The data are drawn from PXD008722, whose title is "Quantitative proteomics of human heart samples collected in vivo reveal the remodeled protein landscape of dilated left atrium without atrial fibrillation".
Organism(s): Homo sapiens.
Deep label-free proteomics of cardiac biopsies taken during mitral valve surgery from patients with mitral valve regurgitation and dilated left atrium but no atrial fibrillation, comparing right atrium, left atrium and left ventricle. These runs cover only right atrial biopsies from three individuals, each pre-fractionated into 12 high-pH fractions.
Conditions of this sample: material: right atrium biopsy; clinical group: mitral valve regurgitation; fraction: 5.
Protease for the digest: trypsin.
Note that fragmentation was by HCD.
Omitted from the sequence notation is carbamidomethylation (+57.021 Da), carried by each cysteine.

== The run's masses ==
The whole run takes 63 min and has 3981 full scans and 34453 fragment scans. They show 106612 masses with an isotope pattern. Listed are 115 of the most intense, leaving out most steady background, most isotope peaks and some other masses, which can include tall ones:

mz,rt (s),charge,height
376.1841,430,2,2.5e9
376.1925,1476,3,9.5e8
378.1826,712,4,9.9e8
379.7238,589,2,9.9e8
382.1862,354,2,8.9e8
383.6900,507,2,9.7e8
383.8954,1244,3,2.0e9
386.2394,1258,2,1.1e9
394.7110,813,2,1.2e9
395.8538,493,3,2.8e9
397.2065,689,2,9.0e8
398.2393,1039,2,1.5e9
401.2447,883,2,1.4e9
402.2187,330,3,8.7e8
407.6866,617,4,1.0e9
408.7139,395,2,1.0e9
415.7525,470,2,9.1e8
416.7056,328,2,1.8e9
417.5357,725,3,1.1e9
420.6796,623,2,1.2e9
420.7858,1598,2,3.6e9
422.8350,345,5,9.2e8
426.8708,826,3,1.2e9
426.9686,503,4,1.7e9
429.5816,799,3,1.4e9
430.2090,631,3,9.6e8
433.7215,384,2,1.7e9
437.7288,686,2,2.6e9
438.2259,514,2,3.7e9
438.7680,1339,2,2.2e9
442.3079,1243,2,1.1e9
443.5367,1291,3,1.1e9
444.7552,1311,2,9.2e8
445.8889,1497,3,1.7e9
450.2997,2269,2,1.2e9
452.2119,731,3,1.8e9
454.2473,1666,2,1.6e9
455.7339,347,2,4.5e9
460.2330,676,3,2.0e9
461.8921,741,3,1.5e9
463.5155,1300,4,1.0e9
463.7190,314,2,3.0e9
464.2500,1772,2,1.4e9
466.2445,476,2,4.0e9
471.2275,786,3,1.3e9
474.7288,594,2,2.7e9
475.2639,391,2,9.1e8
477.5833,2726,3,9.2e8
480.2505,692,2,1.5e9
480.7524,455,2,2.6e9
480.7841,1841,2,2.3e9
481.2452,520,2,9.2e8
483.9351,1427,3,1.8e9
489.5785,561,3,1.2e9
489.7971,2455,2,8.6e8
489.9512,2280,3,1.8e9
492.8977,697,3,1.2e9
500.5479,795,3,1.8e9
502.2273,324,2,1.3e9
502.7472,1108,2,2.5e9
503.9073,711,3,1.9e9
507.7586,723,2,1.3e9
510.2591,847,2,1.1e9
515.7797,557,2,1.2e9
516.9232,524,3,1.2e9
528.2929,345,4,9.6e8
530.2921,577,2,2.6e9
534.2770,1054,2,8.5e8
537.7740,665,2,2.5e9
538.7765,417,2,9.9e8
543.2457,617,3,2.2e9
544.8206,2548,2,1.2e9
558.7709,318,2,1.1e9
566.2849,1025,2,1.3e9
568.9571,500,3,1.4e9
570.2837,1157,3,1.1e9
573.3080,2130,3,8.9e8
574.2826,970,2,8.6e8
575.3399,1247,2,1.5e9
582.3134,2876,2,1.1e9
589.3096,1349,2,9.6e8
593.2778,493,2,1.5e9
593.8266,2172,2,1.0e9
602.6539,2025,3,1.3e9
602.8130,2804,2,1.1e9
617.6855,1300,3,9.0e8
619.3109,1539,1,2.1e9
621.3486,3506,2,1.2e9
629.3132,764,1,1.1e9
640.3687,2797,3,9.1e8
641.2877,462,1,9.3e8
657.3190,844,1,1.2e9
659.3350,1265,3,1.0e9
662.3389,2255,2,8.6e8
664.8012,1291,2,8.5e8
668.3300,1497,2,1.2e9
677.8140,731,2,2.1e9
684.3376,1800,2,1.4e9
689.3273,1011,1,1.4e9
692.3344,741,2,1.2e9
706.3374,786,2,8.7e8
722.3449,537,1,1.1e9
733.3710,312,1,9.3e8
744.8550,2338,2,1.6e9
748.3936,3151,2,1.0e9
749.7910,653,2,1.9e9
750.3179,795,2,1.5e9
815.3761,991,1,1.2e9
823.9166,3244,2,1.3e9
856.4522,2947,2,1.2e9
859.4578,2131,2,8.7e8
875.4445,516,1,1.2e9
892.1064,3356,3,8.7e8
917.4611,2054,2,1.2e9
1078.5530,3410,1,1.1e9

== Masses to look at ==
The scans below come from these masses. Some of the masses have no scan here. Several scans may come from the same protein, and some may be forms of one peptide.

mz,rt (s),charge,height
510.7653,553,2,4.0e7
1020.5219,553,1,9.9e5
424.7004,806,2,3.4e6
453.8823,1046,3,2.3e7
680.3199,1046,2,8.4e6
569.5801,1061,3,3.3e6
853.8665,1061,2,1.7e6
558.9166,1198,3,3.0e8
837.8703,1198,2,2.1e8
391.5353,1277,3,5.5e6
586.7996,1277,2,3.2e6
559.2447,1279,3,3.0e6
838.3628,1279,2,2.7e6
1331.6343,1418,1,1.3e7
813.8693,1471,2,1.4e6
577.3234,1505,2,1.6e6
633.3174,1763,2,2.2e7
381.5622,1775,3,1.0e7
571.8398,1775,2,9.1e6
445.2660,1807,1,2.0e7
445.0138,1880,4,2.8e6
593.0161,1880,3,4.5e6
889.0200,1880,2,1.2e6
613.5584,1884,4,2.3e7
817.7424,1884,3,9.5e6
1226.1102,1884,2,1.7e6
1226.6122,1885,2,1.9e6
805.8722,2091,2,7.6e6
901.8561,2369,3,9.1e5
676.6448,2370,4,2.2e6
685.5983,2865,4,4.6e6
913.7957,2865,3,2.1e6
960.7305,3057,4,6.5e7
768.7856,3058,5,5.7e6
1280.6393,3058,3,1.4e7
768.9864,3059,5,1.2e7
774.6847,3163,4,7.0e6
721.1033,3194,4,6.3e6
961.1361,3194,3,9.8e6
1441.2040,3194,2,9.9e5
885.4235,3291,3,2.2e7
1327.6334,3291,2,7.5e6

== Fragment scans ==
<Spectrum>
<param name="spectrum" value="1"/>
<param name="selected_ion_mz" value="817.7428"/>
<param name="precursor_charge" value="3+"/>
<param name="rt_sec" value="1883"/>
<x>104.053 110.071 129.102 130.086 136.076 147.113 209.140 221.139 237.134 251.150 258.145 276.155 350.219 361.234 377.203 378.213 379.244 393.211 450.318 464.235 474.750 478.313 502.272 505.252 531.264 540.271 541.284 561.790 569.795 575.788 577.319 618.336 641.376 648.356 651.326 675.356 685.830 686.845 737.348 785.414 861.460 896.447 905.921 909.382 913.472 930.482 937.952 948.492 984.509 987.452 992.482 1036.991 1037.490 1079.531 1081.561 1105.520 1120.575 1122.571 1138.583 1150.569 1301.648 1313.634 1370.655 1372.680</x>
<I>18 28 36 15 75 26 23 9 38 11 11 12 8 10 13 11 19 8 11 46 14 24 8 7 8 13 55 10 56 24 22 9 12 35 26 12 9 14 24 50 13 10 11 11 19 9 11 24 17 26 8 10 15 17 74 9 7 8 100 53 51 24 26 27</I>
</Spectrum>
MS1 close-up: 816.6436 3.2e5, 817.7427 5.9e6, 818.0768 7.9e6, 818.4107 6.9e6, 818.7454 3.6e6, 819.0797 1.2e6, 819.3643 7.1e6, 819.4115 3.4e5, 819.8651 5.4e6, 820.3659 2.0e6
Peptide: KIHVYGYSMAYGPAQHAISTEK
P(correct): 99%
Source protein: 14 kDa phosphohistidine phosphatase (PHPT1, Q9NRX4)
Assignments:
104.053: immonium M
110.071: immonium H
129.102: y1-H2O
130.086: y1-NH3
136.076: immonium Y
147.113: y1
209.140: internal-HV-CO
237.134: internal-HV
251.150: internal-IH
258.145: y2-H2O
276.155: y2
350.219: internal-IHV
361.234: b3-H2O
377.203: y3
379.244: b3
393.211: y7^2+
450.318: a4
464.235: y4
474.750: b8^2+
478.313: b4
505.252: internal-PAQHA
531.264: b9-H2O^2+
540.271: b9^2+
541.284: y10^2+
569.795: y11^2+
575.788: b10^2+
577.319: y5
618.336: internal-PAQHAI
641.376: b5
648.356: y6
651.326: y12^2+
685.830: b12^2+
686.845: y13^2+
737.348: y20^3+
785.414: y7
861.460: b7
896.447: y8-NH3
905.921: y17^2+
913.472: y8
930.482: b8-H2O
937.952: b17^2+
948.492: b8
984.509: y9
987.452: y18^2+
1036.991: y19^2+
1037.490: y19^2+ iso1
1079.531: b9
1081.561: y10
1105.520: y20^2+
1120.575: y11-H2O
1122.571: a10
1138.583: y11
1150.569: b10
1301.648: y12
1313.634: b11
1370.655: b12
1372.680: y13

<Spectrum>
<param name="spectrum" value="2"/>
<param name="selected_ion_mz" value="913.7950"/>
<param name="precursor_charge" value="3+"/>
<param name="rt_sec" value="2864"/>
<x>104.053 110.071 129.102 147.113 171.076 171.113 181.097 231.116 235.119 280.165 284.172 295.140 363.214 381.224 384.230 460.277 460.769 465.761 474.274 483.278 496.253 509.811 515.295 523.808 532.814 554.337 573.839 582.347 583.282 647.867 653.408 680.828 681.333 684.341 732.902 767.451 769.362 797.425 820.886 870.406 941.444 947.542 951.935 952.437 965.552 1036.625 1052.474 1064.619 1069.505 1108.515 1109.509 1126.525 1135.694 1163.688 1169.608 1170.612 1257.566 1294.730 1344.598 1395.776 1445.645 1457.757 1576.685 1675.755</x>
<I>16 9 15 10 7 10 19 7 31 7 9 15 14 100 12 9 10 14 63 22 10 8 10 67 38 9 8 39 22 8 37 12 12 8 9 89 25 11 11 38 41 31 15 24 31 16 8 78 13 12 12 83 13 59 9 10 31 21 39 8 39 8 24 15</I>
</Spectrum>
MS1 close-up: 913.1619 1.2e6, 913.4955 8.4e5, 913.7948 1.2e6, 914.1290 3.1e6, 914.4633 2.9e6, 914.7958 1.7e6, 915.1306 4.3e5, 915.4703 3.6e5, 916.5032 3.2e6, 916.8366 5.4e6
Peptide: IRVNAVNPTVVMTSMGQATWSDPHK
P(correct): 99%
Source protein: L-xylulose reductase (DCXR, Q7Z4W1)
Assignments:
104.053: immonium M
110.071: immonium H
129.102: y1-H2O
147.113: y1
171.113: internal-AV
231.116: internal-VM
235.119: internal-PH
284.172: y2
363.214: y3-H2O
381.224: y3
384.230: b7^2+
474.274: b9-H2O^2+
483.278: b9^2+
496.253: y4
523.808: b10-H2O^2+
532.814: b10^2+
554.337: b5
573.839: b11-NH3^2+
582.347: b11^2+
583.282: y5
647.867: b12^2+
653.408: b6
732.902: b14-H2O^2+
767.451: b7
769.362: y6
870.406: y7
941.444: y8
947.542: b9-H2O
965.552: b9
1036.625: a10
1052.474: y9-NH3
1064.619: b10
1069.505: y9
1108.515: y10-H2O
1109.509: y10-NH3
1126.525: y10
1135.694: a11
1163.688: b11
1257.566: y11
1294.730: b12
1344.598: y12
1395.776: b13
1445.645: y13
1576.685: y14
1675.755: y15

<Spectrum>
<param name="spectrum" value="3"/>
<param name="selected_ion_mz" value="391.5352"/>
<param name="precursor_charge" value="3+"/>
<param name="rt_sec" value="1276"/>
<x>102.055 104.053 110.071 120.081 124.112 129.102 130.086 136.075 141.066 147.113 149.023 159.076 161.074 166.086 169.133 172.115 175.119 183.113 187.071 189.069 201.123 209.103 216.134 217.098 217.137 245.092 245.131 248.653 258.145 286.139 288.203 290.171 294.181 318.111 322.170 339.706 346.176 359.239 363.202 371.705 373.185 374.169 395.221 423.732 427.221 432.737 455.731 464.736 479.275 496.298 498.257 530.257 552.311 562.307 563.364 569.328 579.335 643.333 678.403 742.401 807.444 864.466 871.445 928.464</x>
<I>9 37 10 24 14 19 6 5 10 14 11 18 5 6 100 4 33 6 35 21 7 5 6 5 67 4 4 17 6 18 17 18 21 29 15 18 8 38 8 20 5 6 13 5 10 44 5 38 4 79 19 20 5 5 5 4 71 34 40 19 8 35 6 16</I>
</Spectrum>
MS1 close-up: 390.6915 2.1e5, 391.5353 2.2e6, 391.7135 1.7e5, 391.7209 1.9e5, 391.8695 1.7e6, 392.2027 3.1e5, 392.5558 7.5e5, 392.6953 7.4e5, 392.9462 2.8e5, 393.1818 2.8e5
Peptide: IMGEVM(ox)HALR
P(correct): 99%
Source protein: LIM domain-binding protein 3 (LDB3, O75112)
Assignments:
102.055: immonium E
104.053: immonium M
110.071: immonium H
159.076: internal-GE-CO
161.074: internal-MG-CO
175.119: y1
187.071: internal-GE
189.069: internal-MG
209.103: internal-HA
217.137: a2
245.131: b2
248.653: y4^2+
286.139: internal-GEV
288.203: y2
290.171: y5-CH4SO^2+
318.111: internal-MGE
322.170: y5^2+
339.706: y6-CH4SO^2+
359.239: y3
371.705: y6^2+
427.221: y7-H2O^2+
432.737: y8-CH4SO^2+
455.731: y8-H2O^2+
464.736: y8^2+
479.275: y4-NH3
496.298: y4
579.335: y5-CH4SO
643.333: y5
678.403: y6-CH4SO
742.401: y6
807.444: y7-CH4SO
864.466: y8-CH4SO
871.445: y7
928.464: y8

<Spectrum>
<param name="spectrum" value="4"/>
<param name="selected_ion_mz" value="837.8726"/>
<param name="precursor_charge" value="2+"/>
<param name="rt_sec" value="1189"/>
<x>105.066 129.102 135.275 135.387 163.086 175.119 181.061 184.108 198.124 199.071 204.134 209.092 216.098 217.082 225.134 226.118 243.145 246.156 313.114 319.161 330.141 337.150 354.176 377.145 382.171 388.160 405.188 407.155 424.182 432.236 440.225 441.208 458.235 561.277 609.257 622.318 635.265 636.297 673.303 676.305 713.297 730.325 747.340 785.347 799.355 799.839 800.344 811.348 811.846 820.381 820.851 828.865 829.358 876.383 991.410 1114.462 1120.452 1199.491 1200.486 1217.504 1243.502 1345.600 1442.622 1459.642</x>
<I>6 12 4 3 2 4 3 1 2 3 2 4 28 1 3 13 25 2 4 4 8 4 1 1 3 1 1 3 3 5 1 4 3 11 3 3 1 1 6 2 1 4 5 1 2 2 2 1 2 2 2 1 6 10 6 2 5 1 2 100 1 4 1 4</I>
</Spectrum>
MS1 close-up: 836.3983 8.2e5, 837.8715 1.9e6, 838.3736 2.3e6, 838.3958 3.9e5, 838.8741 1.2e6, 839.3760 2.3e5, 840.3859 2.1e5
Peptide: SQNKPEDEADEWAR
P(correct): 99%
Source protein: LIM domain-binding protein 3 (LDB3, O75112)
Assignments:
175.119: y1
199.071: b2-NH3
216.098: b2
243.145: internal-NK
246.156: y2
313.114: b3-NH3
330.141: b3
432.236: y3
440.225: b4-H2O
441.208: b4-NH3
458.235: b4
561.277: y4
609.257: y10^2+
673.303: y11^2+
676.305: y5
730.325: y12^2+
747.340: y6
785.347: y13-H2O^2+
799.355: b7
828.865: precursor-H2O^2+
829.358: precursor-NH3^2+
876.383: y7
991.410: y8
1114.462: b10
1120.452: y9
1199.491: y10-H2O
1200.486: y10-NH3
1217.504: y10
1243.502: b11
1345.600: y11
1442.622: y12-NH3
1459.642: y12

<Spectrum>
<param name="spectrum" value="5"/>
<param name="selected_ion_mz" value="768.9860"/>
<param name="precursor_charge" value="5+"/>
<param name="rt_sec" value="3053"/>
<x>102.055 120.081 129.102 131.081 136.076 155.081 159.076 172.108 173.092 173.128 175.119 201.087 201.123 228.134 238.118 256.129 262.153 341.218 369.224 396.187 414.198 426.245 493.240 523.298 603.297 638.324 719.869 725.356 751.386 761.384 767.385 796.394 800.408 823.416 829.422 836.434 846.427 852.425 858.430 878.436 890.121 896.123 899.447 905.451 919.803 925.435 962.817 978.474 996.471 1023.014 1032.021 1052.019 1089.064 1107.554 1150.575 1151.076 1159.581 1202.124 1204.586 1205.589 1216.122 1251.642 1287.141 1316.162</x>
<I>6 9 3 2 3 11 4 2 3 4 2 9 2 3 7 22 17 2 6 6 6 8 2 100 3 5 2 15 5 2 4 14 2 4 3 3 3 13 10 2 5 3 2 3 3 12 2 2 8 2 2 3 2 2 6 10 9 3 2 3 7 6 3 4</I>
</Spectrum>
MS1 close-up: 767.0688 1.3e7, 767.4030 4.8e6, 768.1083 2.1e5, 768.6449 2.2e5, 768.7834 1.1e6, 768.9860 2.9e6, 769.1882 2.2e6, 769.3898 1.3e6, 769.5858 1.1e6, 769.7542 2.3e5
Peptide: ASPGTPGTPELRPTFSPAFSRPSAFSSLAEASDPGPPR selected as M+1
P(correct): 90%
Source protein: LIM domain-binding protein 3 (LDB3, O75112)
Assignments:
102.055: immonium E
120.081: immonium F
131.081: a2
155.081: internal-PG
159.076: b2
173.092: internal-AE-CO
173.128: internal-SL-CO
175.119: y1
201.087: internal-AE
201.123: internal-SL
228.134: a3
238.118: b3-H2O
256.129: b3
262.153: y5^2+
369.224: y3
396.187: b5-H2O
414.198: b5
426.245: y4
493.240: b6-H2O
523.298: y5
638.324: y6
725.356: y7
751.386: b22^3+
796.394: y8
925.435: y9
996.471: y10

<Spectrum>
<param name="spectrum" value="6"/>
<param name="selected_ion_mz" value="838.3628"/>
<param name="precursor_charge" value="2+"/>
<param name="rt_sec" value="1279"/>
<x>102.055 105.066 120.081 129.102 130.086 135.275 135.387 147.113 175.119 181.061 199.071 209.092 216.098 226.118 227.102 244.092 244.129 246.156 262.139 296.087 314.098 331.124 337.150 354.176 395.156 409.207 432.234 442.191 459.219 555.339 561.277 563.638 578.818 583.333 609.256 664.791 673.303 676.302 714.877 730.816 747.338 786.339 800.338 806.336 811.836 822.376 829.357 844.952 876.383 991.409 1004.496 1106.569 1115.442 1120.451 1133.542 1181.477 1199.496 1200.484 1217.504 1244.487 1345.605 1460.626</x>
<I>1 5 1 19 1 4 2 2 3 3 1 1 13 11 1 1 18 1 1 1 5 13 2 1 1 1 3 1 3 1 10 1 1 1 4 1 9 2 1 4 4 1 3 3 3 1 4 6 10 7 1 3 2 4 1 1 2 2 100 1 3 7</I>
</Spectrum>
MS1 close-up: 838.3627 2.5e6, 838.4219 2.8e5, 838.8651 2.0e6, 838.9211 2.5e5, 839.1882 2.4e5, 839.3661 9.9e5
Relative to scan 4, this peptide measures about 0.98 Da heavier. Recurring here: scan 4's y6, y7, y8, y9, y10, y10^2+, y11 and y11^2+. Shifted by that mass: that scan's b3 to 331.124, b4 to 459.219, b7 to 800.338, b10 to 1115.442, b11 to 1244.487.
Peptide: SQN(deam)KPEDEADEWAR
P(correct): 99%
Source protein: LIM domain-binding protein 3 (LDB3, O75112)
Assignments:
102.055: immonium E
175.119: y1
199.071: b2-NH3
209.092: internal-PE-H2O
216.098: b2
227.102: internal-PE
244.092: internal-QN(deam)
244.129: internal-N(deam)K
246.156: y2
314.098: b3-NH3
331.124: b3
432.234: y3
442.191: b4-NH3
459.219: b4
561.277: y4
609.256: y10^2+
664.791: y11-NH3^2+
673.303: y11^2+
676.302: y5
730.816: y12^2+
747.338: y6
786.339: y13-NH3^2+
800.338: b7
829.357: precursor-H2O^2+
876.383: y7
991.409: y8
1115.442: b10
1120.451: y9
1199.496: y10-H2O
1200.484: y10-NH3
1217.504: y10
1244.487: b11
1345.605: y11
1460.626: y12

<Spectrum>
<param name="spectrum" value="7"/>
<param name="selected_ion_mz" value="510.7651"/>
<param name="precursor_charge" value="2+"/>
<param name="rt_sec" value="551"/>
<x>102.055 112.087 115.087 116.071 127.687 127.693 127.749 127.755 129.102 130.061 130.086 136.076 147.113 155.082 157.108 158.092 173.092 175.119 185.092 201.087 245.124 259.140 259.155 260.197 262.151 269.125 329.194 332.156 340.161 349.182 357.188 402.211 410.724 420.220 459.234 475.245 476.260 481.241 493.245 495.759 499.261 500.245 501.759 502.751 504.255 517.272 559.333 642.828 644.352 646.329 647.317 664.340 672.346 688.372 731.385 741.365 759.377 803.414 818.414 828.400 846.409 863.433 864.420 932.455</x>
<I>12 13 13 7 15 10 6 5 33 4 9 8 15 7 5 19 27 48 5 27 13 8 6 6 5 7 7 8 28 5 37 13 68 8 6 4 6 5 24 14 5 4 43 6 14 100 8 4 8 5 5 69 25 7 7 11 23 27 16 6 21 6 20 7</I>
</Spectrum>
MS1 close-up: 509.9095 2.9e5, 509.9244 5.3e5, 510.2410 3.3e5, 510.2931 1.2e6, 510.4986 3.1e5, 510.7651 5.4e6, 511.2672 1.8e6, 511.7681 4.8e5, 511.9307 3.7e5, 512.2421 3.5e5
Peptide: AERFPASSR
P(correct): 99%
Source protein: LIM domain-binding protein 3 (LDB3, O75112)
Assignments:
102.055: immonium E
112.087: immonium R-NH3
157.108: y1-H2O
158.092: y1-NH3
173.092: a2
175.119: y1
201.087: b2
245.124: y2-NH3
259.140: y5^2+
262.151: y2
329.194: a3
332.156: y3-NH3
340.161: b3-NH3
349.182: y3
357.188: b3
402.211: y4-H2O
410.724: y7^2+
420.220: y4
475.245: y8^2+
476.260: a4
499.261: y5-H2O
500.245: y5-NH3
501.759: precursor-H2O^2+
504.255: b4
517.272: y5
644.352: a6
646.329: y6-H2O
647.317: y6-NH3
664.340: y6
672.346: b6
731.385: a7
741.365: b7-H2O
759.377: b7
803.414: y7-NH3
818.414: a8
828.400: b8-H2O
846.409: b8
932.455: y8-NH3

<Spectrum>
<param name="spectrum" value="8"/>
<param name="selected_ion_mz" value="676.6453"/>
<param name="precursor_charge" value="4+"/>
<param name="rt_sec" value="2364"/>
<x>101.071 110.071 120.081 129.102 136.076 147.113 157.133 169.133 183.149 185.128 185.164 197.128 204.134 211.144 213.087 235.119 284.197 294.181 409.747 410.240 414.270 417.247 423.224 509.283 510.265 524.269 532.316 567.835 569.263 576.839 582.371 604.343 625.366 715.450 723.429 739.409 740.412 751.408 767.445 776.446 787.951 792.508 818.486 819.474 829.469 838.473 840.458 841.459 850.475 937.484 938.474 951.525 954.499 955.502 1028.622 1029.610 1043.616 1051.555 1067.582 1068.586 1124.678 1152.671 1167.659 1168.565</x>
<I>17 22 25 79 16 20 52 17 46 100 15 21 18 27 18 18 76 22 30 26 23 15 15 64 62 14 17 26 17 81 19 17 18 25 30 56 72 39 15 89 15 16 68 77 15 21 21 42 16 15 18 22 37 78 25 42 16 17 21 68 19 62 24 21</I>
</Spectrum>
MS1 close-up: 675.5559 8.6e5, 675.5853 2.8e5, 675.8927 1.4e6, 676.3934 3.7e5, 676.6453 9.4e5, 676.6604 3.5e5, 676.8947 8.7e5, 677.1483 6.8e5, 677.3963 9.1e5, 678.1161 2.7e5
Peptide: SKRPIPISTTAPPVQ(deam)TPLPVIPHQK
P(correct): 85%
Source protein: LIM domain-binding protein 3 (LDB3, O75112)
Assignments:
101.071: immonium Q
110.071: immonium H
129.102: y1-H2O
147.113: y1
294.181: internal-PPV
409.747: y7^2+
417.247: b12^3+
423.224: internal-PPVQ(deam)
509.283: y4
524.269: internal-PPVQ(deam)T
532.316: b10-H2O^2+
567.835: b11-H2O^2+
576.839: b11^2+
582.371: b5
625.366: b12^2+
723.429: b14^2+
767.445: y14-H2O^2+
776.446: y14^2+
787.951: b15^2+
792.508: b7
818.486: y7
829.469: b16-H2O^2+
838.473: b16^2+
1028.622: y9
1124.678: a11
1152.671: b11

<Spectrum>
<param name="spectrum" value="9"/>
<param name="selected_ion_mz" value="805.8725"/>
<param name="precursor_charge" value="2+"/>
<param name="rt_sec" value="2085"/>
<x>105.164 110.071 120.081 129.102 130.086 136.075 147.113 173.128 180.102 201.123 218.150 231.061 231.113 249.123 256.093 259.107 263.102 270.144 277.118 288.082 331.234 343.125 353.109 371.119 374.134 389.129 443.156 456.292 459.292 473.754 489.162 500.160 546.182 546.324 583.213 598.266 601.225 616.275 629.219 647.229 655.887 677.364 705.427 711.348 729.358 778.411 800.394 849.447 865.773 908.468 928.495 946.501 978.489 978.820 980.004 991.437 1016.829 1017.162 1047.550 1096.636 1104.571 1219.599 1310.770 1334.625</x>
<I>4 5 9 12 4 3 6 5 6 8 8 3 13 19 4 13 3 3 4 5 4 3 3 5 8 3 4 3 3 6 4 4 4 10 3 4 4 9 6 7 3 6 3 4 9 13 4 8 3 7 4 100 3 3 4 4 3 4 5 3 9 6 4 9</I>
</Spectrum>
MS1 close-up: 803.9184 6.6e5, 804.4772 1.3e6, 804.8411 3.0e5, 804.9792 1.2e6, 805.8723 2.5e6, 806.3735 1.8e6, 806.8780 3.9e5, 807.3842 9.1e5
Peptide: EFDDGTPATMSQIAK
P(correct): 99%
Source protein: Cytochrome c1, heme protein, mitochondrial (CYC1, P08574)
Assignments:
120.081: immonium F
129.102: y1-H2O
130.086: y1-NH3
147.113: y1
201.123: y2-NH3
218.150: y2
231.061: internal-DD
249.123: a2
259.107: b2-H2O
263.102: internal-FD
270.144: internal-TPA
277.118: b2
288.082: internal-DDG
331.234: y3
374.134: b3-H2O
389.129: internal-DDGT
459.292: y4
473.754: y9^2+
489.162: b4-H2O
546.182: b5-H2O
546.324: y5
616.275: internal-PATMSQ
647.229: b6-H2O
677.364: y6
778.411: y7
849.447: y8
928.495: y9-H2O
946.501: y9
1047.550: y10
1104.571: y11
1219.599: y12
1334.625: y13

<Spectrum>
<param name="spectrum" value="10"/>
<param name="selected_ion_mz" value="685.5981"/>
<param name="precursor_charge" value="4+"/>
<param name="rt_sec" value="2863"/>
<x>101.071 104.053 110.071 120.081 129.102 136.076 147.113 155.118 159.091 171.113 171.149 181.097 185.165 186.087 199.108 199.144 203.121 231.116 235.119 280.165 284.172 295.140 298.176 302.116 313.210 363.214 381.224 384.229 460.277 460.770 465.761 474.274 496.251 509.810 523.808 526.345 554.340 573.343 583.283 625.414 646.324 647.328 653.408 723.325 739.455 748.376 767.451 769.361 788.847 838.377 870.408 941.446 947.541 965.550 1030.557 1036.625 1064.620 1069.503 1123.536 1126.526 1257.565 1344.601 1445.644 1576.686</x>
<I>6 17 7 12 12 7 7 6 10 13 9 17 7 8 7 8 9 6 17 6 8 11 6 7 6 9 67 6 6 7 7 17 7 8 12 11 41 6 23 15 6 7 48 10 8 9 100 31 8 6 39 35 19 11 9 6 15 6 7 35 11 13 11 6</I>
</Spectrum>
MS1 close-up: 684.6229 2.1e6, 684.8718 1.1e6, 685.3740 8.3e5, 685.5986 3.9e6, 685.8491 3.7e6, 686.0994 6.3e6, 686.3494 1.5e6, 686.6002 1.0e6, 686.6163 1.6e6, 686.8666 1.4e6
The same neutral mass as scan 2, at another charge and at about the same time. Recurring here: that scan's y7, y8, y9, y10, y11, y12, y13 and y14.
Peptide: IRVNAVNPTVVMTSMGQATWSDPHK
P(correct): 99%
Source protein: L-xylulose reductase (DCXR, Q7Z4W1)
Assignments:
101.071: immonium Q
104.053: immonium M
110.071: immonium H
129.102: y1-H2O
147.113: y1
159.091: immonium W
171.113: internal-AV
171.149: internal-VV-CO
181.097: internal-PT-H2O
186.087: internal-NA
199.108: internal-PT
199.144: internal-VV
203.121: internal-VM-CO
231.116: internal-VM
235.119: internal-PH
280.165: internal-PTV-H2O
284.172: y2
298.176: internal-PTV
363.214: y3-H2O
381.224: y3
384.229: b7^2+
474.274: b9-H2O^2+
496.251: y4
523.808: b10-H2O^2+
526.345: a5
554.340: b5
573.343: b11-H2O^2+
583.283: y5
625.414: a6
653.408: b6
723.325: y13^2+
739.455: a7
767.451: b7
769.361: y6
788.847: y14^2+
838.377: y15^2+
870.408: y7
941.446: y8
947.541: b9-H2O
965.550: b9
1036.625: a10
1064.620: b10
1069.503: y9
1126.526: y10
1257.565: y11
1344.601: y12
1445.644: y13
1576.686: y14

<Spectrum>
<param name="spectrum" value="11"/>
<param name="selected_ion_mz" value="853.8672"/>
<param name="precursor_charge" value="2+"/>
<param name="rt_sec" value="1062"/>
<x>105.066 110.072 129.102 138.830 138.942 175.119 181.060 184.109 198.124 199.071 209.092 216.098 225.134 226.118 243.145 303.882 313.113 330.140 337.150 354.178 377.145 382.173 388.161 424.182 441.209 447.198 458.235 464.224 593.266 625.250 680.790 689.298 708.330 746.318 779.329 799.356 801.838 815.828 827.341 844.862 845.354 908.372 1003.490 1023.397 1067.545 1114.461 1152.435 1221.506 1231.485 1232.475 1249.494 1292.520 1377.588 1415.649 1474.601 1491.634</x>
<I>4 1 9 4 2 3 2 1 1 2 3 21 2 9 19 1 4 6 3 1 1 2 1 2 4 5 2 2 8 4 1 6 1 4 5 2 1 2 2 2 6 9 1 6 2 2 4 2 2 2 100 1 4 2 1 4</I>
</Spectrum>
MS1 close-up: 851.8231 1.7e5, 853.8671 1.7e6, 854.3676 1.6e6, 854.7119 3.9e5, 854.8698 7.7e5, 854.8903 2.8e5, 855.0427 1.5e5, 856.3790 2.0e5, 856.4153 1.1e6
Against scan 4, this peptide measures about 31.99 Da heavier. The peaks in common include that scan's b2, b3, b4, b7, b10 and y1. Shifted by that mass: that scan's y3 to 464.224, y4 to 593.266, y6 to 779.329, y7 to 908.372, y8 to 1023.397.
Peptide: SQNKPEDEADEW(diox)AR
P(correct): 90%
Source protein: LIM domain-binding protein 3 (LDB3, O75112)
Assignments:
175.119: y1
199.071: b2-NH3
216.098: b2
243.145: internal-NK
313.113: b3-NH3
330.140: b3
441.209: b4-NH3
447.198: y3-NH3
458.235: b4
464.224: y3
593.266: y4
625.250: y10^2+
680.790: y11-NH3^2+
689.298: y11^2+
746.318: y12^2+
779.329: y6
799.356: b7
801.838: y13-NH3^2+
844.862: precursor-H2O^2+
845.354: precursor-NH3^2+
908.372: y7
1023.397: y8
1114.461: b10
1152.435: y9
1231.485: y10-H2O
1232.475: y10-NH3
1249.494: y10
1377.588: y11
1474.601: y12-NH3
1491.634: y12

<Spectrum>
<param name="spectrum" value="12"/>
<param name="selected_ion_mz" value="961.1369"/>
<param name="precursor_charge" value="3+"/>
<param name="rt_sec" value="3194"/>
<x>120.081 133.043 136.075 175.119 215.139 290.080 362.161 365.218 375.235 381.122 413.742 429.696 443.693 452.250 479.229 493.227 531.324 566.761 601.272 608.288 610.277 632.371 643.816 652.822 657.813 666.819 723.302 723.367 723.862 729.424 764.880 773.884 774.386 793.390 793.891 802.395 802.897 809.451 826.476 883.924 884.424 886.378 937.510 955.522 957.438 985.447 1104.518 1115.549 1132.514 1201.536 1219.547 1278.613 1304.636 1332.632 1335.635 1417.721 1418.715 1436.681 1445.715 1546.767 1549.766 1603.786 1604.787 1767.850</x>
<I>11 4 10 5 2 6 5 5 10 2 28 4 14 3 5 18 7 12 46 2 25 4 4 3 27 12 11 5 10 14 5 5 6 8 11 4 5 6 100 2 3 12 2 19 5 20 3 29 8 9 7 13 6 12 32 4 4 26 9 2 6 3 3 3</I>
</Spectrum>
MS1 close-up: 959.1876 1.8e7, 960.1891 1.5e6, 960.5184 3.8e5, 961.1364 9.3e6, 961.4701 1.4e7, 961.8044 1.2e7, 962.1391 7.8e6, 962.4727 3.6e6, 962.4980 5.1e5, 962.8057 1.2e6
Peptide: ARHGGEDYVFSLLTGYCEPPTGVSLR
P(correct): 99%
Source protein: Cytochrome c1, heme protein, mitochondrial (CYC1, P08574)
Assignments:
120.081: immonium F
133.043: immonium C(cam)
136.075: immonium Y
175.119: y1
215.139: internal-LT
290.080: internal-CE
362.161: b7^2+
365.218: y7^2+
375.235: y3
381.122: internal-GYC
413.742: y8^2+
443.693: b8^2+
452.250: internal-PPTGV
493.227: b9^2+
531.324: y5
566.761: b10^2+
601.272: b11-H2O^2+
608.288: b6
610.277: b11^2+
632.371: y6
657.813: b12-H2O^2+
666.819: b12^2+
723.367: b13^2+
729.424: y7
764.880: b14-H2O^2+
773.884: b14^2+
774.386: b14^2+ iso1
793.390: b15-H2O^2+
793.891: b15-H2O^2+ iso1
802.395: b15^2+
802.897: b15^2+ iso1
809.451: y8-NH3
826.476: y8
883.924: b16^2+
884.424: b16^2+ iso1
886.378: b8
937.510: y9-H2O
955.522: y9
985.447: b9
1104.518: a10
1115.549: y10
1132.514: b10
1201.536: b11-H2O
1219.547: b11
1278.613: y11
1304.636: a12
1332.632: b12
1335.635: y12
1417.721: a13
1418.715: a13 iso1
1436.681: y13
1445.715: b13
1546.767: b14
1549.766: y14
1603.786: b15
1604.787: b15 iso1

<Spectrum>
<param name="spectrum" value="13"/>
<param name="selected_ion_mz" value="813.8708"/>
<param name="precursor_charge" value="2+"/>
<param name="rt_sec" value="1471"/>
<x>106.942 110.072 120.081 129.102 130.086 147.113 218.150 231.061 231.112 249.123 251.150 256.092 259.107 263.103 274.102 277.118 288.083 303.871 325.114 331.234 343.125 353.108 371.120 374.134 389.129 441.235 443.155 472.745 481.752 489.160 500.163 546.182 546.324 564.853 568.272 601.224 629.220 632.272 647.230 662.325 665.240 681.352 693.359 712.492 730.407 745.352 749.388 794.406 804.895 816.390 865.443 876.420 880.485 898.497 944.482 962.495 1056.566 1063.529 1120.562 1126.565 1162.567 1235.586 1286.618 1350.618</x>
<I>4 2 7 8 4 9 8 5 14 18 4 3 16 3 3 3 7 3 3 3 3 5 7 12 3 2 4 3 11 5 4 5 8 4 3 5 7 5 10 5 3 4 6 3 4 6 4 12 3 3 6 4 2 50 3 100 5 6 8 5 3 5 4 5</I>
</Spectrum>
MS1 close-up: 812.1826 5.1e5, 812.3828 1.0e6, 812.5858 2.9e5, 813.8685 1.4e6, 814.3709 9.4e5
Compared with scan 9, this peptide measures about 16.00 Da heavier. The peaks in common include scan 9's b2, y1, y2, y3 and y5. Moved by the same mass, divided by the ion's charge: that scan's y6 to 693.359, y7 to 794.406, y8 to 865.443, y9 to 962.495, y9^2+ to 481.752.
Peptide: EFDDGTPATM(ox)SQIAK
P(correct): 99%
Source protein: Cytochrome c1, heme protein, mitochondrial (CYC1, P08574)
Assignments:
120.081: immonium F
129.102: y1-H2O
130.086: y1-NH3
147.113: y1
218.150: y2
231.061: internal-DD
249.123: a2
256.092: internal-DGT-H2O
259.107: b2-H2O
263.103: internal-FD
274.102: internal-DGT
277.118: b2
288.083: internal-DDG
331.234: y3
374.134: b3-H2O
389.129: internal-DDGT
472.745: y9-H2O^2+
481.752: y9^2+
489.160: b4-H2O
546.182: b5-H2O
546.324: y5
632.272: internal-PATM(ox)SQ
647.230: b6-H2O
665.240: b6
693.359: y6
730.407: y7-CH4SO
794.406: y7
865.443: y8
898.497: y9-CH4SO
944.482: y9-H2O
962.495: y9
1056.566: y11-CH4SO
1120.562: y11
1235.586: y12
1286.618: y13-CH4SO
1350.618: y13

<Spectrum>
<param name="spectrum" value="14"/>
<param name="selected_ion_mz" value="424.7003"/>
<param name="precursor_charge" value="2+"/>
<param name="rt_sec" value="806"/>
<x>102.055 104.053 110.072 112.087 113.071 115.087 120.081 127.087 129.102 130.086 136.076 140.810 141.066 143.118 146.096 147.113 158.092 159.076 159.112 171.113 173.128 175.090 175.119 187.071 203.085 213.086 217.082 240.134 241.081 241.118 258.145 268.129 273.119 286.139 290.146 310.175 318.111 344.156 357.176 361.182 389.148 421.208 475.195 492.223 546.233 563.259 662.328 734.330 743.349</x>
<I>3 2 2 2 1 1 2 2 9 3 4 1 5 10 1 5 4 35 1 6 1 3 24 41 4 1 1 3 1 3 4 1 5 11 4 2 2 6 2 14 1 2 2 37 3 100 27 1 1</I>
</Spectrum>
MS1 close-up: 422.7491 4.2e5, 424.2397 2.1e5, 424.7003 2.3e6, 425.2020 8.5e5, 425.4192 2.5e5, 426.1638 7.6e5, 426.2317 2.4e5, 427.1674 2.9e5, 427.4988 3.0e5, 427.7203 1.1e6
Peptide: DAVAMADR
P(correct): 99%
Source protein: Fibronectin type III and SPRY domain-containing protein 2 (FSD2, A1L4K1)
Assignments:
104.053: immonium M
112.087: immonium R-NH3
143.118: internal-AV-CO
158.092: y1-NH3
159.076: a2
171.113: internal-AV
175.090: internal-AM-CO
175.119: y1
187.071: b2
203.085: internal-AM
258.145: a3
268.129: b3-H2O
273.119: y2-NH3
286.139: b3
290.146: y2
318.111: internal-MAD
344.156: y3-NH3
357.176: b4
361.182: y3
389.148: internal-AMAD
475.195: y4-NH3
492.223: y4
546.233: y5-NH3
563.259: y5
662.328: y6

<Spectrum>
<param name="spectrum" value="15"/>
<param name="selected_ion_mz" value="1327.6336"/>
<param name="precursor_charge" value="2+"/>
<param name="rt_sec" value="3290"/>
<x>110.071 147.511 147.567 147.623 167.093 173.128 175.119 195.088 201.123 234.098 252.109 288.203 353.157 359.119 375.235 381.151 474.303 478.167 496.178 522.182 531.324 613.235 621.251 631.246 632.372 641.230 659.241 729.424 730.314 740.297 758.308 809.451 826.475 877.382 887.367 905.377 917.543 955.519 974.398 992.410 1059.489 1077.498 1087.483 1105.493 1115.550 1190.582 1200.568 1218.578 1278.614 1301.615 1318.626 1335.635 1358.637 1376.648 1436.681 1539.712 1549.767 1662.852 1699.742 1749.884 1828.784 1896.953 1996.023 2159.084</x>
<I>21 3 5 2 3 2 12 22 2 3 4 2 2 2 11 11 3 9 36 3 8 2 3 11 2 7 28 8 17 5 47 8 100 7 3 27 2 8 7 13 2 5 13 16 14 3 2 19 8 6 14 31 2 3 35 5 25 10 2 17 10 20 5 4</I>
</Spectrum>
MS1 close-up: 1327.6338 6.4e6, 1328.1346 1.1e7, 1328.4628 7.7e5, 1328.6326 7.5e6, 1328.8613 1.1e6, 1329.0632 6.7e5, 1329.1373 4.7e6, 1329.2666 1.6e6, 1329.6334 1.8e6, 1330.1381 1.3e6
Compared with scan 12, the neutral mass is about 227.14 Da lighter. The peaks in common include scan 12's y7, y8, y9, y10, y11, y12, y13 and y14. Moved by the same mass: that scan's b6 to 381.151 (b4 here), b8 to 659.241 (b6 here), b9 to 758.308 (b7 here), b10 to 905.377 (b8 here), b11 to 992.410 (b9 here).
Peptide: HGGEDYVFSLLTGYCEPPTGVSLR
P(correct): 99%
Source protein: Cytochrome c1, heme protein, mitochondrial (CYC1, P08574)
Assignments:
110.071: immonium H
167.093: a2
173.128: internal-SL-CO
175.119: y1
195.088: b2
201.123: internal-SL
234.098: b3-H2O
252.109: b3
288.203: y2
353.157: a4
359.119: internal-GGED
375.235: y3
381.151: b4
474.303: y4
478.167: b5-H2O
496.178: b5
531.324: y5
631.246: a6
632.372: y6
641.230: b6-H2O
659.241: b6
729.424: y7
730.314: a7
740.297: b7-H2O
758.308: b7
809.451: y8-NH3
826.475: y8
877.382: a8
887.367: b8-H2O
905.377: b8
955.519: y9
974.398: b9-H2O
992.410: b9
1077.498: a10
1087.483: b10-H2O
1105.493: b10
1115.550: y10
1190.582: a11
1200.568: b11-H2O
1218.578: b11
1278.614: y11
1301.615: b12-H2O
1318.626: precursor-H2O^2+
1335.635: y12
1358.637: b13-H2O
1376.648: b13
1436.681: y13
1539.712: b14
1549.767: y14
1662.852: y15
1699.742: b15
1749.884: y16
1828.784: b16
1896.953: y17
1996.023: y18
2159.084: y19

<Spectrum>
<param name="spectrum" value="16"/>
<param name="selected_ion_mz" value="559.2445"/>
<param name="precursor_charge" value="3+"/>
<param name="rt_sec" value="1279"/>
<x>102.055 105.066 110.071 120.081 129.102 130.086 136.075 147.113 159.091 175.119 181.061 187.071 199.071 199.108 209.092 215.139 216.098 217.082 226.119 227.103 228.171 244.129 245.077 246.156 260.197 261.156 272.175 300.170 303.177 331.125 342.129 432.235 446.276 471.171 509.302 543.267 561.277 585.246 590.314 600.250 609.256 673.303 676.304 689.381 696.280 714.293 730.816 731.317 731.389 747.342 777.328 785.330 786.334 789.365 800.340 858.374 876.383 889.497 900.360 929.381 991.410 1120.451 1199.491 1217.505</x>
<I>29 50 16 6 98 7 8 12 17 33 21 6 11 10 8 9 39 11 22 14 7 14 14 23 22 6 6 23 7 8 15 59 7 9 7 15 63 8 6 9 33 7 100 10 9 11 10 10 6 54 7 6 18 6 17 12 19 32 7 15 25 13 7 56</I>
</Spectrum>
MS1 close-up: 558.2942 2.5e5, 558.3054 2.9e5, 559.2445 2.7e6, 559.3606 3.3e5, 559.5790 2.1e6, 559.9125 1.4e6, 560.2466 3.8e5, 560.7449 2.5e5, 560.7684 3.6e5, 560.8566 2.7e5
The same neutral mass as scan 6, in a different charge state and at about the same time. Shared peaks include that scan's y6, y7, y8, y9, y10, y10^2+, y11^2+ and y12^2+.
Peptide: SQN(deam)KPEDEADEWAR
P(correct): 95%
Source protein: LIM domain-binding protein 3 (LDB3, O75112)
Assignments:
102.055: immonium E
159.091: immonium W
175.119: y1
187.071: internal-AD
199.071: b2-NH3
199.108: internal-PE-CO
209.092: internal-PE-H2O
216.098: b2
217.082: internal-ED-CO
227.103: internal-PE
244.129: internal-N(deam)K
245.077: internal-ED
246.156: y2
331.125: b3
342.129: internal-PED
432.235: y3
471.171: internal-PEDE
543.267: y4-H2O
561.277: y4
600.250: y10-H2O^2+
609.256: y10^2+
673.303: y11^2+
676.304: y5
730.816: y12^2+
731.317: y12^2+ iso1
747.342: y6
786.334: y13-NH3^2+
800.340: b7
858.374: y7-H2O
876.383: y7
929.381: b8
991.410: y8
1120.451: y9
1199.491: y10-H2O
1217.505: y10

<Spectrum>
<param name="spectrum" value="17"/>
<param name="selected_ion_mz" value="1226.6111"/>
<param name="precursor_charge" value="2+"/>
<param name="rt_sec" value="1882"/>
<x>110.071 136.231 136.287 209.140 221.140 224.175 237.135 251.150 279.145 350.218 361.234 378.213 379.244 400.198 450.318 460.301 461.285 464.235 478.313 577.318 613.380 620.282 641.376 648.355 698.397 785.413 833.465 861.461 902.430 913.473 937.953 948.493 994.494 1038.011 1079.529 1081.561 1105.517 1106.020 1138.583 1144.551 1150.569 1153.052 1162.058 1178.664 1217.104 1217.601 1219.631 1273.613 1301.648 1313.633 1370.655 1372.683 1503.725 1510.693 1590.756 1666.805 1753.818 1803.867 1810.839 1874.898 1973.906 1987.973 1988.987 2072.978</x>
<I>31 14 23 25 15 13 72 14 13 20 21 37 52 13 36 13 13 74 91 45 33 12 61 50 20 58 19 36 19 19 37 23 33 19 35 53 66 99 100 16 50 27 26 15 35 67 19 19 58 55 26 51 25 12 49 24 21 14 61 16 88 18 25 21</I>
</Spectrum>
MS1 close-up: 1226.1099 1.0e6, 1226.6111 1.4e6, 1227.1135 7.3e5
Peptide: KIHVYGYSMAYGPAQHAISTEK selected as M+1
P(correct): 99%
Source protein: 14 kDa phosphohistidine phosphatase (PHPT1, Q9NRX4)
Assignments:
110.071: immonium H
209.140: internal-HV-CO
224.175: b2-H2O
237.135: internal-HV
251.150: internal-IH
350.218: internal-IHV
361.234: b3-H2O
379.244: b3
400.198: internal-HVY
450.318: a4
460.301: b4-H2O
461.285: b4-NH3
464.235: y4
478.313: b4
577.318: y5
613.380: a5
641.376: b5
648.355: y6
698.397: b6
785.413: y7
833.465: a7
861.461: b7
902.430: b16^2+
913.473: y8
937.953: b17^2+
948.493: b8
994.494: b18^2+
1038.011: b19^2+
1079.529: b9
1081.561: y10
1105.517: y20^2+
1106.020: y20^2+ iso1
1138.583: y11
1144.551: b21-NH3^2+
1150.569: b10
1153.052: b21^2+
1162.058: y21^2+
1217.104: precursor-H2O^2+
1217.601: precursor-NH3^2+
1301.648: y12
1313.633: b11
1370.655: b12
1372.683: y13
1503.725: y14
1590.756: y15
1666.805: b15
1753.818: y16
1803.867: b16
1810.839: y17
1874.898: b17
1973.906: y18
1987.973: b18
1988.987: b18 iso1
2072.978: y19

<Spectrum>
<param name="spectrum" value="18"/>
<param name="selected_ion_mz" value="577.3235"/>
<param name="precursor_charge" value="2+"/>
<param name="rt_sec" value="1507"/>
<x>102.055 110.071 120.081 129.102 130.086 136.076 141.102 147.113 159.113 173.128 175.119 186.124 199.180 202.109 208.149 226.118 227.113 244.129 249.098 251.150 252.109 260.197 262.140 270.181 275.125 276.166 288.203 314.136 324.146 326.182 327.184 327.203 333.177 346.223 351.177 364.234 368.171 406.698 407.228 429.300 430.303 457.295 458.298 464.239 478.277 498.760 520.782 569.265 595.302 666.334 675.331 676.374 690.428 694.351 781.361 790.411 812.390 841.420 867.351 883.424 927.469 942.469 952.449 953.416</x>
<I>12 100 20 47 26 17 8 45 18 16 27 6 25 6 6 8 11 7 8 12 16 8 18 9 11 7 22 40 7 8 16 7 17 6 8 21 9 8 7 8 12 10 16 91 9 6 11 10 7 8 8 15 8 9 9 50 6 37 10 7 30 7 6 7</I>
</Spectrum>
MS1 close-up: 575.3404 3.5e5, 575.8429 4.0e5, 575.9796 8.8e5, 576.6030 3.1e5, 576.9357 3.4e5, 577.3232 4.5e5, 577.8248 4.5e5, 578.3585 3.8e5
Peptide: LLHNVLMADK
P(correct): 99%
Source protein: Microtubule-actin cross-linking factor 1, isoforms 1/2/3/4/5 (MACF1, Q9UPN3)
Assignments:
110.071: immonium H
129.102: y1-H2O
130.086: y1-NH3
147.113: y1
199.180: a2
244.129: y2-H2O
251.150: internal-LH
252.109: internal-HN
262.140: y2
327.203: internal-NVL
333.177: y3
346.223: b3-H2O
351.177: internal-HNV
364.234: b3
464.239: y8^2+
478.277: b4
520.782: y9^2+
676.374: y6
690.428: b6
790.411: y7
927.469: y8

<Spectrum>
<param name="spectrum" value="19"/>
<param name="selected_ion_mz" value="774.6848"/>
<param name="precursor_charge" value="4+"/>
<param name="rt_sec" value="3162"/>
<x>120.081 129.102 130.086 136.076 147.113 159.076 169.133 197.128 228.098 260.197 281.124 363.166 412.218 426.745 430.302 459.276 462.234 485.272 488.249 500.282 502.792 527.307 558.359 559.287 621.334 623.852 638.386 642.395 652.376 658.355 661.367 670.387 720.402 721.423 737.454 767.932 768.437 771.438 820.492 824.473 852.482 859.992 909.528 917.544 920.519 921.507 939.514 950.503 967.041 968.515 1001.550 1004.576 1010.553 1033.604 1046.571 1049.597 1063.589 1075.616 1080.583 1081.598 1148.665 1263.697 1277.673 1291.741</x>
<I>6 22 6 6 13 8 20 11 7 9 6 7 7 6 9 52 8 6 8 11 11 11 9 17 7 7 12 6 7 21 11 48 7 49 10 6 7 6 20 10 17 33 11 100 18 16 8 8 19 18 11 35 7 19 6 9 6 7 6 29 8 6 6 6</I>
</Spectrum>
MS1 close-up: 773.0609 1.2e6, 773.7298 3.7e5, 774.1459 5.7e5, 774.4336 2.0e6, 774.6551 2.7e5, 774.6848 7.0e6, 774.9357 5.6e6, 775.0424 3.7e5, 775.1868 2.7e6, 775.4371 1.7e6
Peptide: GKASGVGLPGGSLPIKDLAVDSASPVYQAVIK selected as M+1
P(correct): 99%
Source protein: LIM domain-binding protein 3 (LDB3, O75112)
Assignments:
120.081: b3-H2O^2+
129.102: y1-H2O
130.086: y1-NH3
136.076: immonium Y
147.113: y1
159.076: internal-AS
169.133: internal-PV-CO
197.128: internal-PV
260.197: y2
363.166: internal-YQA
412.218: internal-PGGSL
430.302: y4
459.276: y8^2+
462.234: internal-VYQA
488.249: internal-PVYQ
500.282: b6
502.792: y9^2+
558.359: y5
559.287: internal-PVYQA
638.386: internal-PIKDLA
642.395: a8
652.376: b8-H2O
658.355: internal-PVYQAV
670.387: b8
721.423: y6
767.932: b17^2+
768.437: b17^2+ iso1
820.492: y7
859.992: b19^2+
909.528: b20^2+
917.544: y8
950.503: b12-H2O
967.041: b21^2+
968.515: b12
1001.550: b22-H2O^2+
1004.576: y9
1010.553: b22^2+
1063.589: b13-H2O
1075.616: y10
1080.583: b24-H2O^2+
1081.598: b13
1277.673: y12
1291.741: b15

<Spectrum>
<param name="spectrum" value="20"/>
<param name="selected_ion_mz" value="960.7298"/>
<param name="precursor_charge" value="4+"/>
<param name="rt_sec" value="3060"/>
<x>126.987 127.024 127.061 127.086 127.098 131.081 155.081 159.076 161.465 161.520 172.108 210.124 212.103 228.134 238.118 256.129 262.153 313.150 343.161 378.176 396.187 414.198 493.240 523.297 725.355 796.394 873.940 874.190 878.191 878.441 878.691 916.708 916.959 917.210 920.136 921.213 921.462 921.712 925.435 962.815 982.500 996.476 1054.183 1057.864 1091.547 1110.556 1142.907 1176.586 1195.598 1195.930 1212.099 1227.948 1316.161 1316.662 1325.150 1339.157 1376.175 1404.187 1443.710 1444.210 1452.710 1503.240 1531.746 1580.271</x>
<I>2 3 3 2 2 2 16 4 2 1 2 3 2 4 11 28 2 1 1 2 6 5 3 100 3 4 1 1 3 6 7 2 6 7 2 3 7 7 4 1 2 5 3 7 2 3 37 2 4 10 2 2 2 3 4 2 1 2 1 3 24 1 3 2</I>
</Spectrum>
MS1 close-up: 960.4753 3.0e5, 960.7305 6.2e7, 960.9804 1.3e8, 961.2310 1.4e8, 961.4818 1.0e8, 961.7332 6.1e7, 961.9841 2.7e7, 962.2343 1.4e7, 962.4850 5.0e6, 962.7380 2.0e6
Peptide: ASPGTPGTPELRPTFSPAFSRPSAFSSLAEASDPGPPR
P(correct): 90%
Source protein: LIM domain-binding protein 3 (LDB3, O75112)
Assignments:
127.086: internal-PG-CO
131.081: a2
155.081: internal-PG
159.076: b2
228.134: a3
238.118: b3-H2O
256.129: b3
262.153: y5^2+
313.150: b4
343.161: internal-SPGT
396.187: b5-H2O
414.198: b5
493.240: b6-H2O
523.297: y5
725.355: y7
796.394: y8
873.940: b18-H2O^2+
921.213: y36^4+
921.462: y18^2+
925.435: y9
982.500: y28^3+
996.476: y10
1057.864: y30^3+
1091.547: y31^3+
1110.556: y32^3+
1142.907: y33^3+
1176.586: y34^3+
1195.598: y35^3+
1195.930: y35^3+ iso1
1227.948: y36^3+

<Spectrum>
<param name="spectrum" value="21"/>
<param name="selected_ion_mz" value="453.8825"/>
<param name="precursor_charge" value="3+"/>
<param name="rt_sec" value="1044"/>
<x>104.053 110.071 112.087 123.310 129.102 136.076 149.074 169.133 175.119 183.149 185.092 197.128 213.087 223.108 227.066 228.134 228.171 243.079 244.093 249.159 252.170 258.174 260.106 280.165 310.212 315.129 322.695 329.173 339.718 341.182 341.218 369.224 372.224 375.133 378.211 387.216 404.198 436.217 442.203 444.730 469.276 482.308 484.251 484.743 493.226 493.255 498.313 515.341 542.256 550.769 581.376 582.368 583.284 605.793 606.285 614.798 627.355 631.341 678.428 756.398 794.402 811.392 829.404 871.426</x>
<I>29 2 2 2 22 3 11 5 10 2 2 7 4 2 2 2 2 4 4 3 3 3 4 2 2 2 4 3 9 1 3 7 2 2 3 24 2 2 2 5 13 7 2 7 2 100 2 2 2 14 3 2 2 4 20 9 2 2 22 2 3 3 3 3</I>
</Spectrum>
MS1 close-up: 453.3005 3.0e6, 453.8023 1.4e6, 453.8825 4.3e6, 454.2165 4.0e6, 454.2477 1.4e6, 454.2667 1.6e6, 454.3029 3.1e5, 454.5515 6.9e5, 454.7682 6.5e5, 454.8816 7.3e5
Peptide: MQDPDEEALRR
P(correct): 99%
Source protein: LIM domain-binding protein 3 (LDB3, O75112)
Assignments:
104.053: immonium M
112.087: immonium R-NH3
175.119: y1
185.092: internal-DP-CO
213.087: internal-DP
243.079: b2-NH3
244.093: internal-QD
258.174: y4^2+
260.106: b2
322.695: y5^2+
329.173: y8^3+
375.133: b3
378.211: y6-H2O^2+
387.216: y6^2+
436.217: y7-NH3^2+
444.730: y7^2+
484.251: y8-H2O^2+
484.743: y8-NH3^2+
493.255: y8^2+
498.313: y4-NH3
515.341: y4
542.256: y9-NH3^2+
550.769: y9^2+
605.793: y10-H2O^2+
606.285: y10-NH3^2+
614.798: y10^2+
627.355: y5-NH3
756.398: y6-NH3
871.426: y7-NH3

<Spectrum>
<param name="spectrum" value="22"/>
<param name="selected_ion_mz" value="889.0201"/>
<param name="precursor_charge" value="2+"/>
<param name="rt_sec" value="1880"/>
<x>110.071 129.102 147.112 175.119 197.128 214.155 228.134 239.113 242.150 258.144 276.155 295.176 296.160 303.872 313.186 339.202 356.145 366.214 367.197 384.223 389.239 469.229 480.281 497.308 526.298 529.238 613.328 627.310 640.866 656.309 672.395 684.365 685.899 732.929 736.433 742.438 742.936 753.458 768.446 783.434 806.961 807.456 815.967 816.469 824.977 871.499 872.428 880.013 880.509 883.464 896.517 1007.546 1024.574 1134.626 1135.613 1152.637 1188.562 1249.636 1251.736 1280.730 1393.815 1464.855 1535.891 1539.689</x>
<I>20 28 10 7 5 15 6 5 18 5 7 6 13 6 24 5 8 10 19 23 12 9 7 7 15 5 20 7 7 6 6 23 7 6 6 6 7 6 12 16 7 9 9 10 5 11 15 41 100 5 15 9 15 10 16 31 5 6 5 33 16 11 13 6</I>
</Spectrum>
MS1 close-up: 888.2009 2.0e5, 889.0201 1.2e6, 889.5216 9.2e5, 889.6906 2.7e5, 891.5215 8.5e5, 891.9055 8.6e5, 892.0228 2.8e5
Peptide: QLAALKQQLVASHLEK
P(correct): 99%
Source protein: Dynactin subunit 2 (DCTN2, Q13561)
Assignments:
110.071: immonium H
129.102: y1-H2O
147.112: y1
214.155: a2
242.150: b2
258.144: y2-H2O
276.155: y2
295.176: b3-H2O
296.160: b3-NH3
313.186: b3
366.214: b4-H2O
367.197: b4-NH3
384.223: b4
389.239: y3
480.281: b5-NH3
497.308: b5
526.298: y4
613.328: y5
640.866: y11^2+
684.365: y6
685.899: b13-H2O^2+
732.929: y13^2+
736.433: b7-NH3
742.438: b14-H2O^2+
742.936: b14-NH3^2+
753.458: b7
768.446: y14^2+
783.434: y7
806.961: b15-H2O^2+
807.456: b15-NH3^2+
815.967: b15^2+
816.469: y15-NH3^2+
880.013: precursor-H2O^2+
880.509: precursor-NH3^2+
896.517: y8
1007.546: y9-NH3
1024.574: y9
1134.626: y10-H2O
1135.613: y10-NH3
1152.637: y10
1251.736: b12
1280.730: y11
1393.815: y12
1464.855: y13
1535.891: y14

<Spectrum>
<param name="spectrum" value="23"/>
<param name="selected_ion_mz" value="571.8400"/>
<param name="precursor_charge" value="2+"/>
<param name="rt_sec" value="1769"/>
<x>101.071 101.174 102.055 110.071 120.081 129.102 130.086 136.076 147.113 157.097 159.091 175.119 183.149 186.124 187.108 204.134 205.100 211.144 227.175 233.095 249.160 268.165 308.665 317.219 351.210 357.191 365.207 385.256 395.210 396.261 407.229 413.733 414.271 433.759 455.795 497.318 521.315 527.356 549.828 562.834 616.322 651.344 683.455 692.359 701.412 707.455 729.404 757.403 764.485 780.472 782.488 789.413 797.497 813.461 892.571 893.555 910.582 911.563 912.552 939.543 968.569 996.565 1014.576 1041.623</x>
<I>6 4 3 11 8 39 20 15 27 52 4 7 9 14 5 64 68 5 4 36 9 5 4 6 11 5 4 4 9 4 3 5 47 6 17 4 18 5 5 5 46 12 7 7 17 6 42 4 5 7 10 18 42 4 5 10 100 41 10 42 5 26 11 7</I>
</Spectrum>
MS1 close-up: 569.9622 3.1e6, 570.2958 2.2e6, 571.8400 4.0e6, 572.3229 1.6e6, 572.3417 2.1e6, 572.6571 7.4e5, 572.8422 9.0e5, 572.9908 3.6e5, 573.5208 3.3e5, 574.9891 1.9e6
Peptide: TMLNRIPLGK
P(correct): 99%
Source protein: L-xylulose reductase (DCXR, Q7Z4W1)
Assignments:
129.102: y1-H2O
130.086: y1-NH3
147.113: y1
183.149: internal-IP-CO
186.124: y2-H2O
187.108: y2-NH3
204.134: y2
205.100: a2
211.144: internal-IP
233.095: b2
268.165: internal-PLG
308.665: b5^2+
317.219: y3
365.207: b6^2+
396.261: y4-H2O
413.733: b7^2+
414.271: y4
455.795: y8^2+
497.318: internal-LNRI
521.315: y9^2+
527.356: y5
562.834: precursor-H2O^2+
616.322: b5
683.455: y6
701.412: a6
729.404: b6
780.472: y7-NH3
797.497: y7
893.555: y8-NH3
910.582: y8
939.543: b8
968.569: a9
996.565: b9
1041.623: y9
Probable co-eluting peptide: KKIQEWIPPSTPYK [z=3] - y3 407.229, y6 692.359, y7 789.413, b6 813.461

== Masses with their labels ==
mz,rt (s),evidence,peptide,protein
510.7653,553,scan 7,AERFPASSR,LDB3
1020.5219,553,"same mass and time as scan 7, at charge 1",AERFPASSR,LDB3
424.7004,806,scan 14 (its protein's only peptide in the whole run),DAVAMADR,FSD2 (rests on one peptide)
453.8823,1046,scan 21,MQDPDEEALRR,LDB3
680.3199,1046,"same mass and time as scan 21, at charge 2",MQDPDEEALRR,LDB3
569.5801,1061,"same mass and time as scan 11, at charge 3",SQNKPEDEADEW(diox)AR,LDB3
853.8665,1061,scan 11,SQNKPEDEADEW(diox)AR,LDB3
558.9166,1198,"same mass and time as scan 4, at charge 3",SQNKPEDEADEWAR,LDB3
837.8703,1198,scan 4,SQNKPEDEADEWAR,LDB3
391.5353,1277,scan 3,IMGEVM(ox)HALR,LDB3
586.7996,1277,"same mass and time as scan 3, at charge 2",IMGEVM(ox)HALR,LDB3
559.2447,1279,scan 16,SQN(deam)KPEDEADEWAR,LDB3
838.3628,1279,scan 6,SQN(deam)KPEDEADEWAR,LDB3
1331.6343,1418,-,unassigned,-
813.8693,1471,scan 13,EFDDGTPATM(ox)SQIAK,CYC1
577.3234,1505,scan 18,LLHNVLMADK,MACF1
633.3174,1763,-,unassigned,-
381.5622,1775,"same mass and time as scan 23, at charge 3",TMLNRIPLGK,DCXR
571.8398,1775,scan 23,TMLNRIPLGK,DCXR
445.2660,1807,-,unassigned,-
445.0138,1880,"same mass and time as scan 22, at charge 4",QLAALKQQLVASHLEK,DCTN2
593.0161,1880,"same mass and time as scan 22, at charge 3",QLAALKQQLVASHLEK,DCTN2
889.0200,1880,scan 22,QLAALKQQLVASHLEK,DCTN2
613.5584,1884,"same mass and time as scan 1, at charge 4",KIHVYGYSMAYGPAQHAISTEK,PHPT1
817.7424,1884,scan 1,KIHVYGYSMAYGPAQHAISTEK,PHPT1
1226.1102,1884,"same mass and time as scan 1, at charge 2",KIHVYGYSMAYGPAQHAISTEK,PHPT1
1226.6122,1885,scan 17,KIHVYGYSMAYGPAQHAISTEK selected as M+1,PHPT1
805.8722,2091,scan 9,EFDDGTPATMSQIAK,CYC1
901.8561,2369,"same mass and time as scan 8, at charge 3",SKRPIPISTTAPPVQ(deam)TPLPVIPHQK,LDB3
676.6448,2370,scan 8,SKRPIPISTTAPPVQ(deam)TPLPVIPHQK,LDB3
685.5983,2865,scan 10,IRVNAVNPTVVMTSMGQATWSDPHK,DCXR
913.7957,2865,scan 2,IRVNAVNPTVVMTSMGQATWSDPHK,DCXR
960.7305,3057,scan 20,ASPGTPGTPELRPTFSPAFSRPSAFSSLAEASDPGPPR,LDB3
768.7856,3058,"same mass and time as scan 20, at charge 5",ASPGTPGTPELRPTFSPAFSRPSAFSSLAEASDPGPPR,LDB3
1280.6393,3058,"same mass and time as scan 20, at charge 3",ASPGTPGTPELRPTFSPAFSRPSAFSSLAEASDPGPPR,LDB3
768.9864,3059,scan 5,ASPGTPGTPELRPTFSPAFSRPSAFSSLAEASDPGPPR selected as M+1,LDB3
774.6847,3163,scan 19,GKASGVGLPGGSLPIKDLAVDSASPVYQAVIK selected as M+1,LDB3
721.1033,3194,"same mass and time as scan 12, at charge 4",ARHGGEDYVFSLLTGYCEPPTGVSLR,CYC1
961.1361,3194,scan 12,ARHGGEDYVFSLLTGYCEPPTGVSLR,CYC1
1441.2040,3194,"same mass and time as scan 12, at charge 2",ARHGGEDYVFSLLTGYCEPPTGVSLR,CYC1
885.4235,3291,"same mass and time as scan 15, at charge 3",HGGEDYVFSLLTGYCEPPTGVSLR,CYC1
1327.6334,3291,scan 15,HGGEDYVFSLLTGYCEPPTGVSLR,CYC1

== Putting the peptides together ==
- Scans 2, 10 and 23: 2 peptides of L-xylulose reductase (DCXR, Q7Z4W1). These scans cover residues 172-196 and 199-208 of its 244 residues.
- Scans 3, 4, 5, 6, 7, 8, 11, 16, 19, 20 and 21: 7 peptides of LIM domain-binding protein 3 (LDB3, O75112). These scans cover residues 83-107, 128-165, 220-265, 287-297, 539-547 and 617-626 of its 727 residues.
- Scans 9, 12, 13 and 15: 3 peptides of Cytochrome c1, heme protein, mitochondrial (CYC1, P08574). These scans cover residues 203-228 and 254-268 of its 325 residues.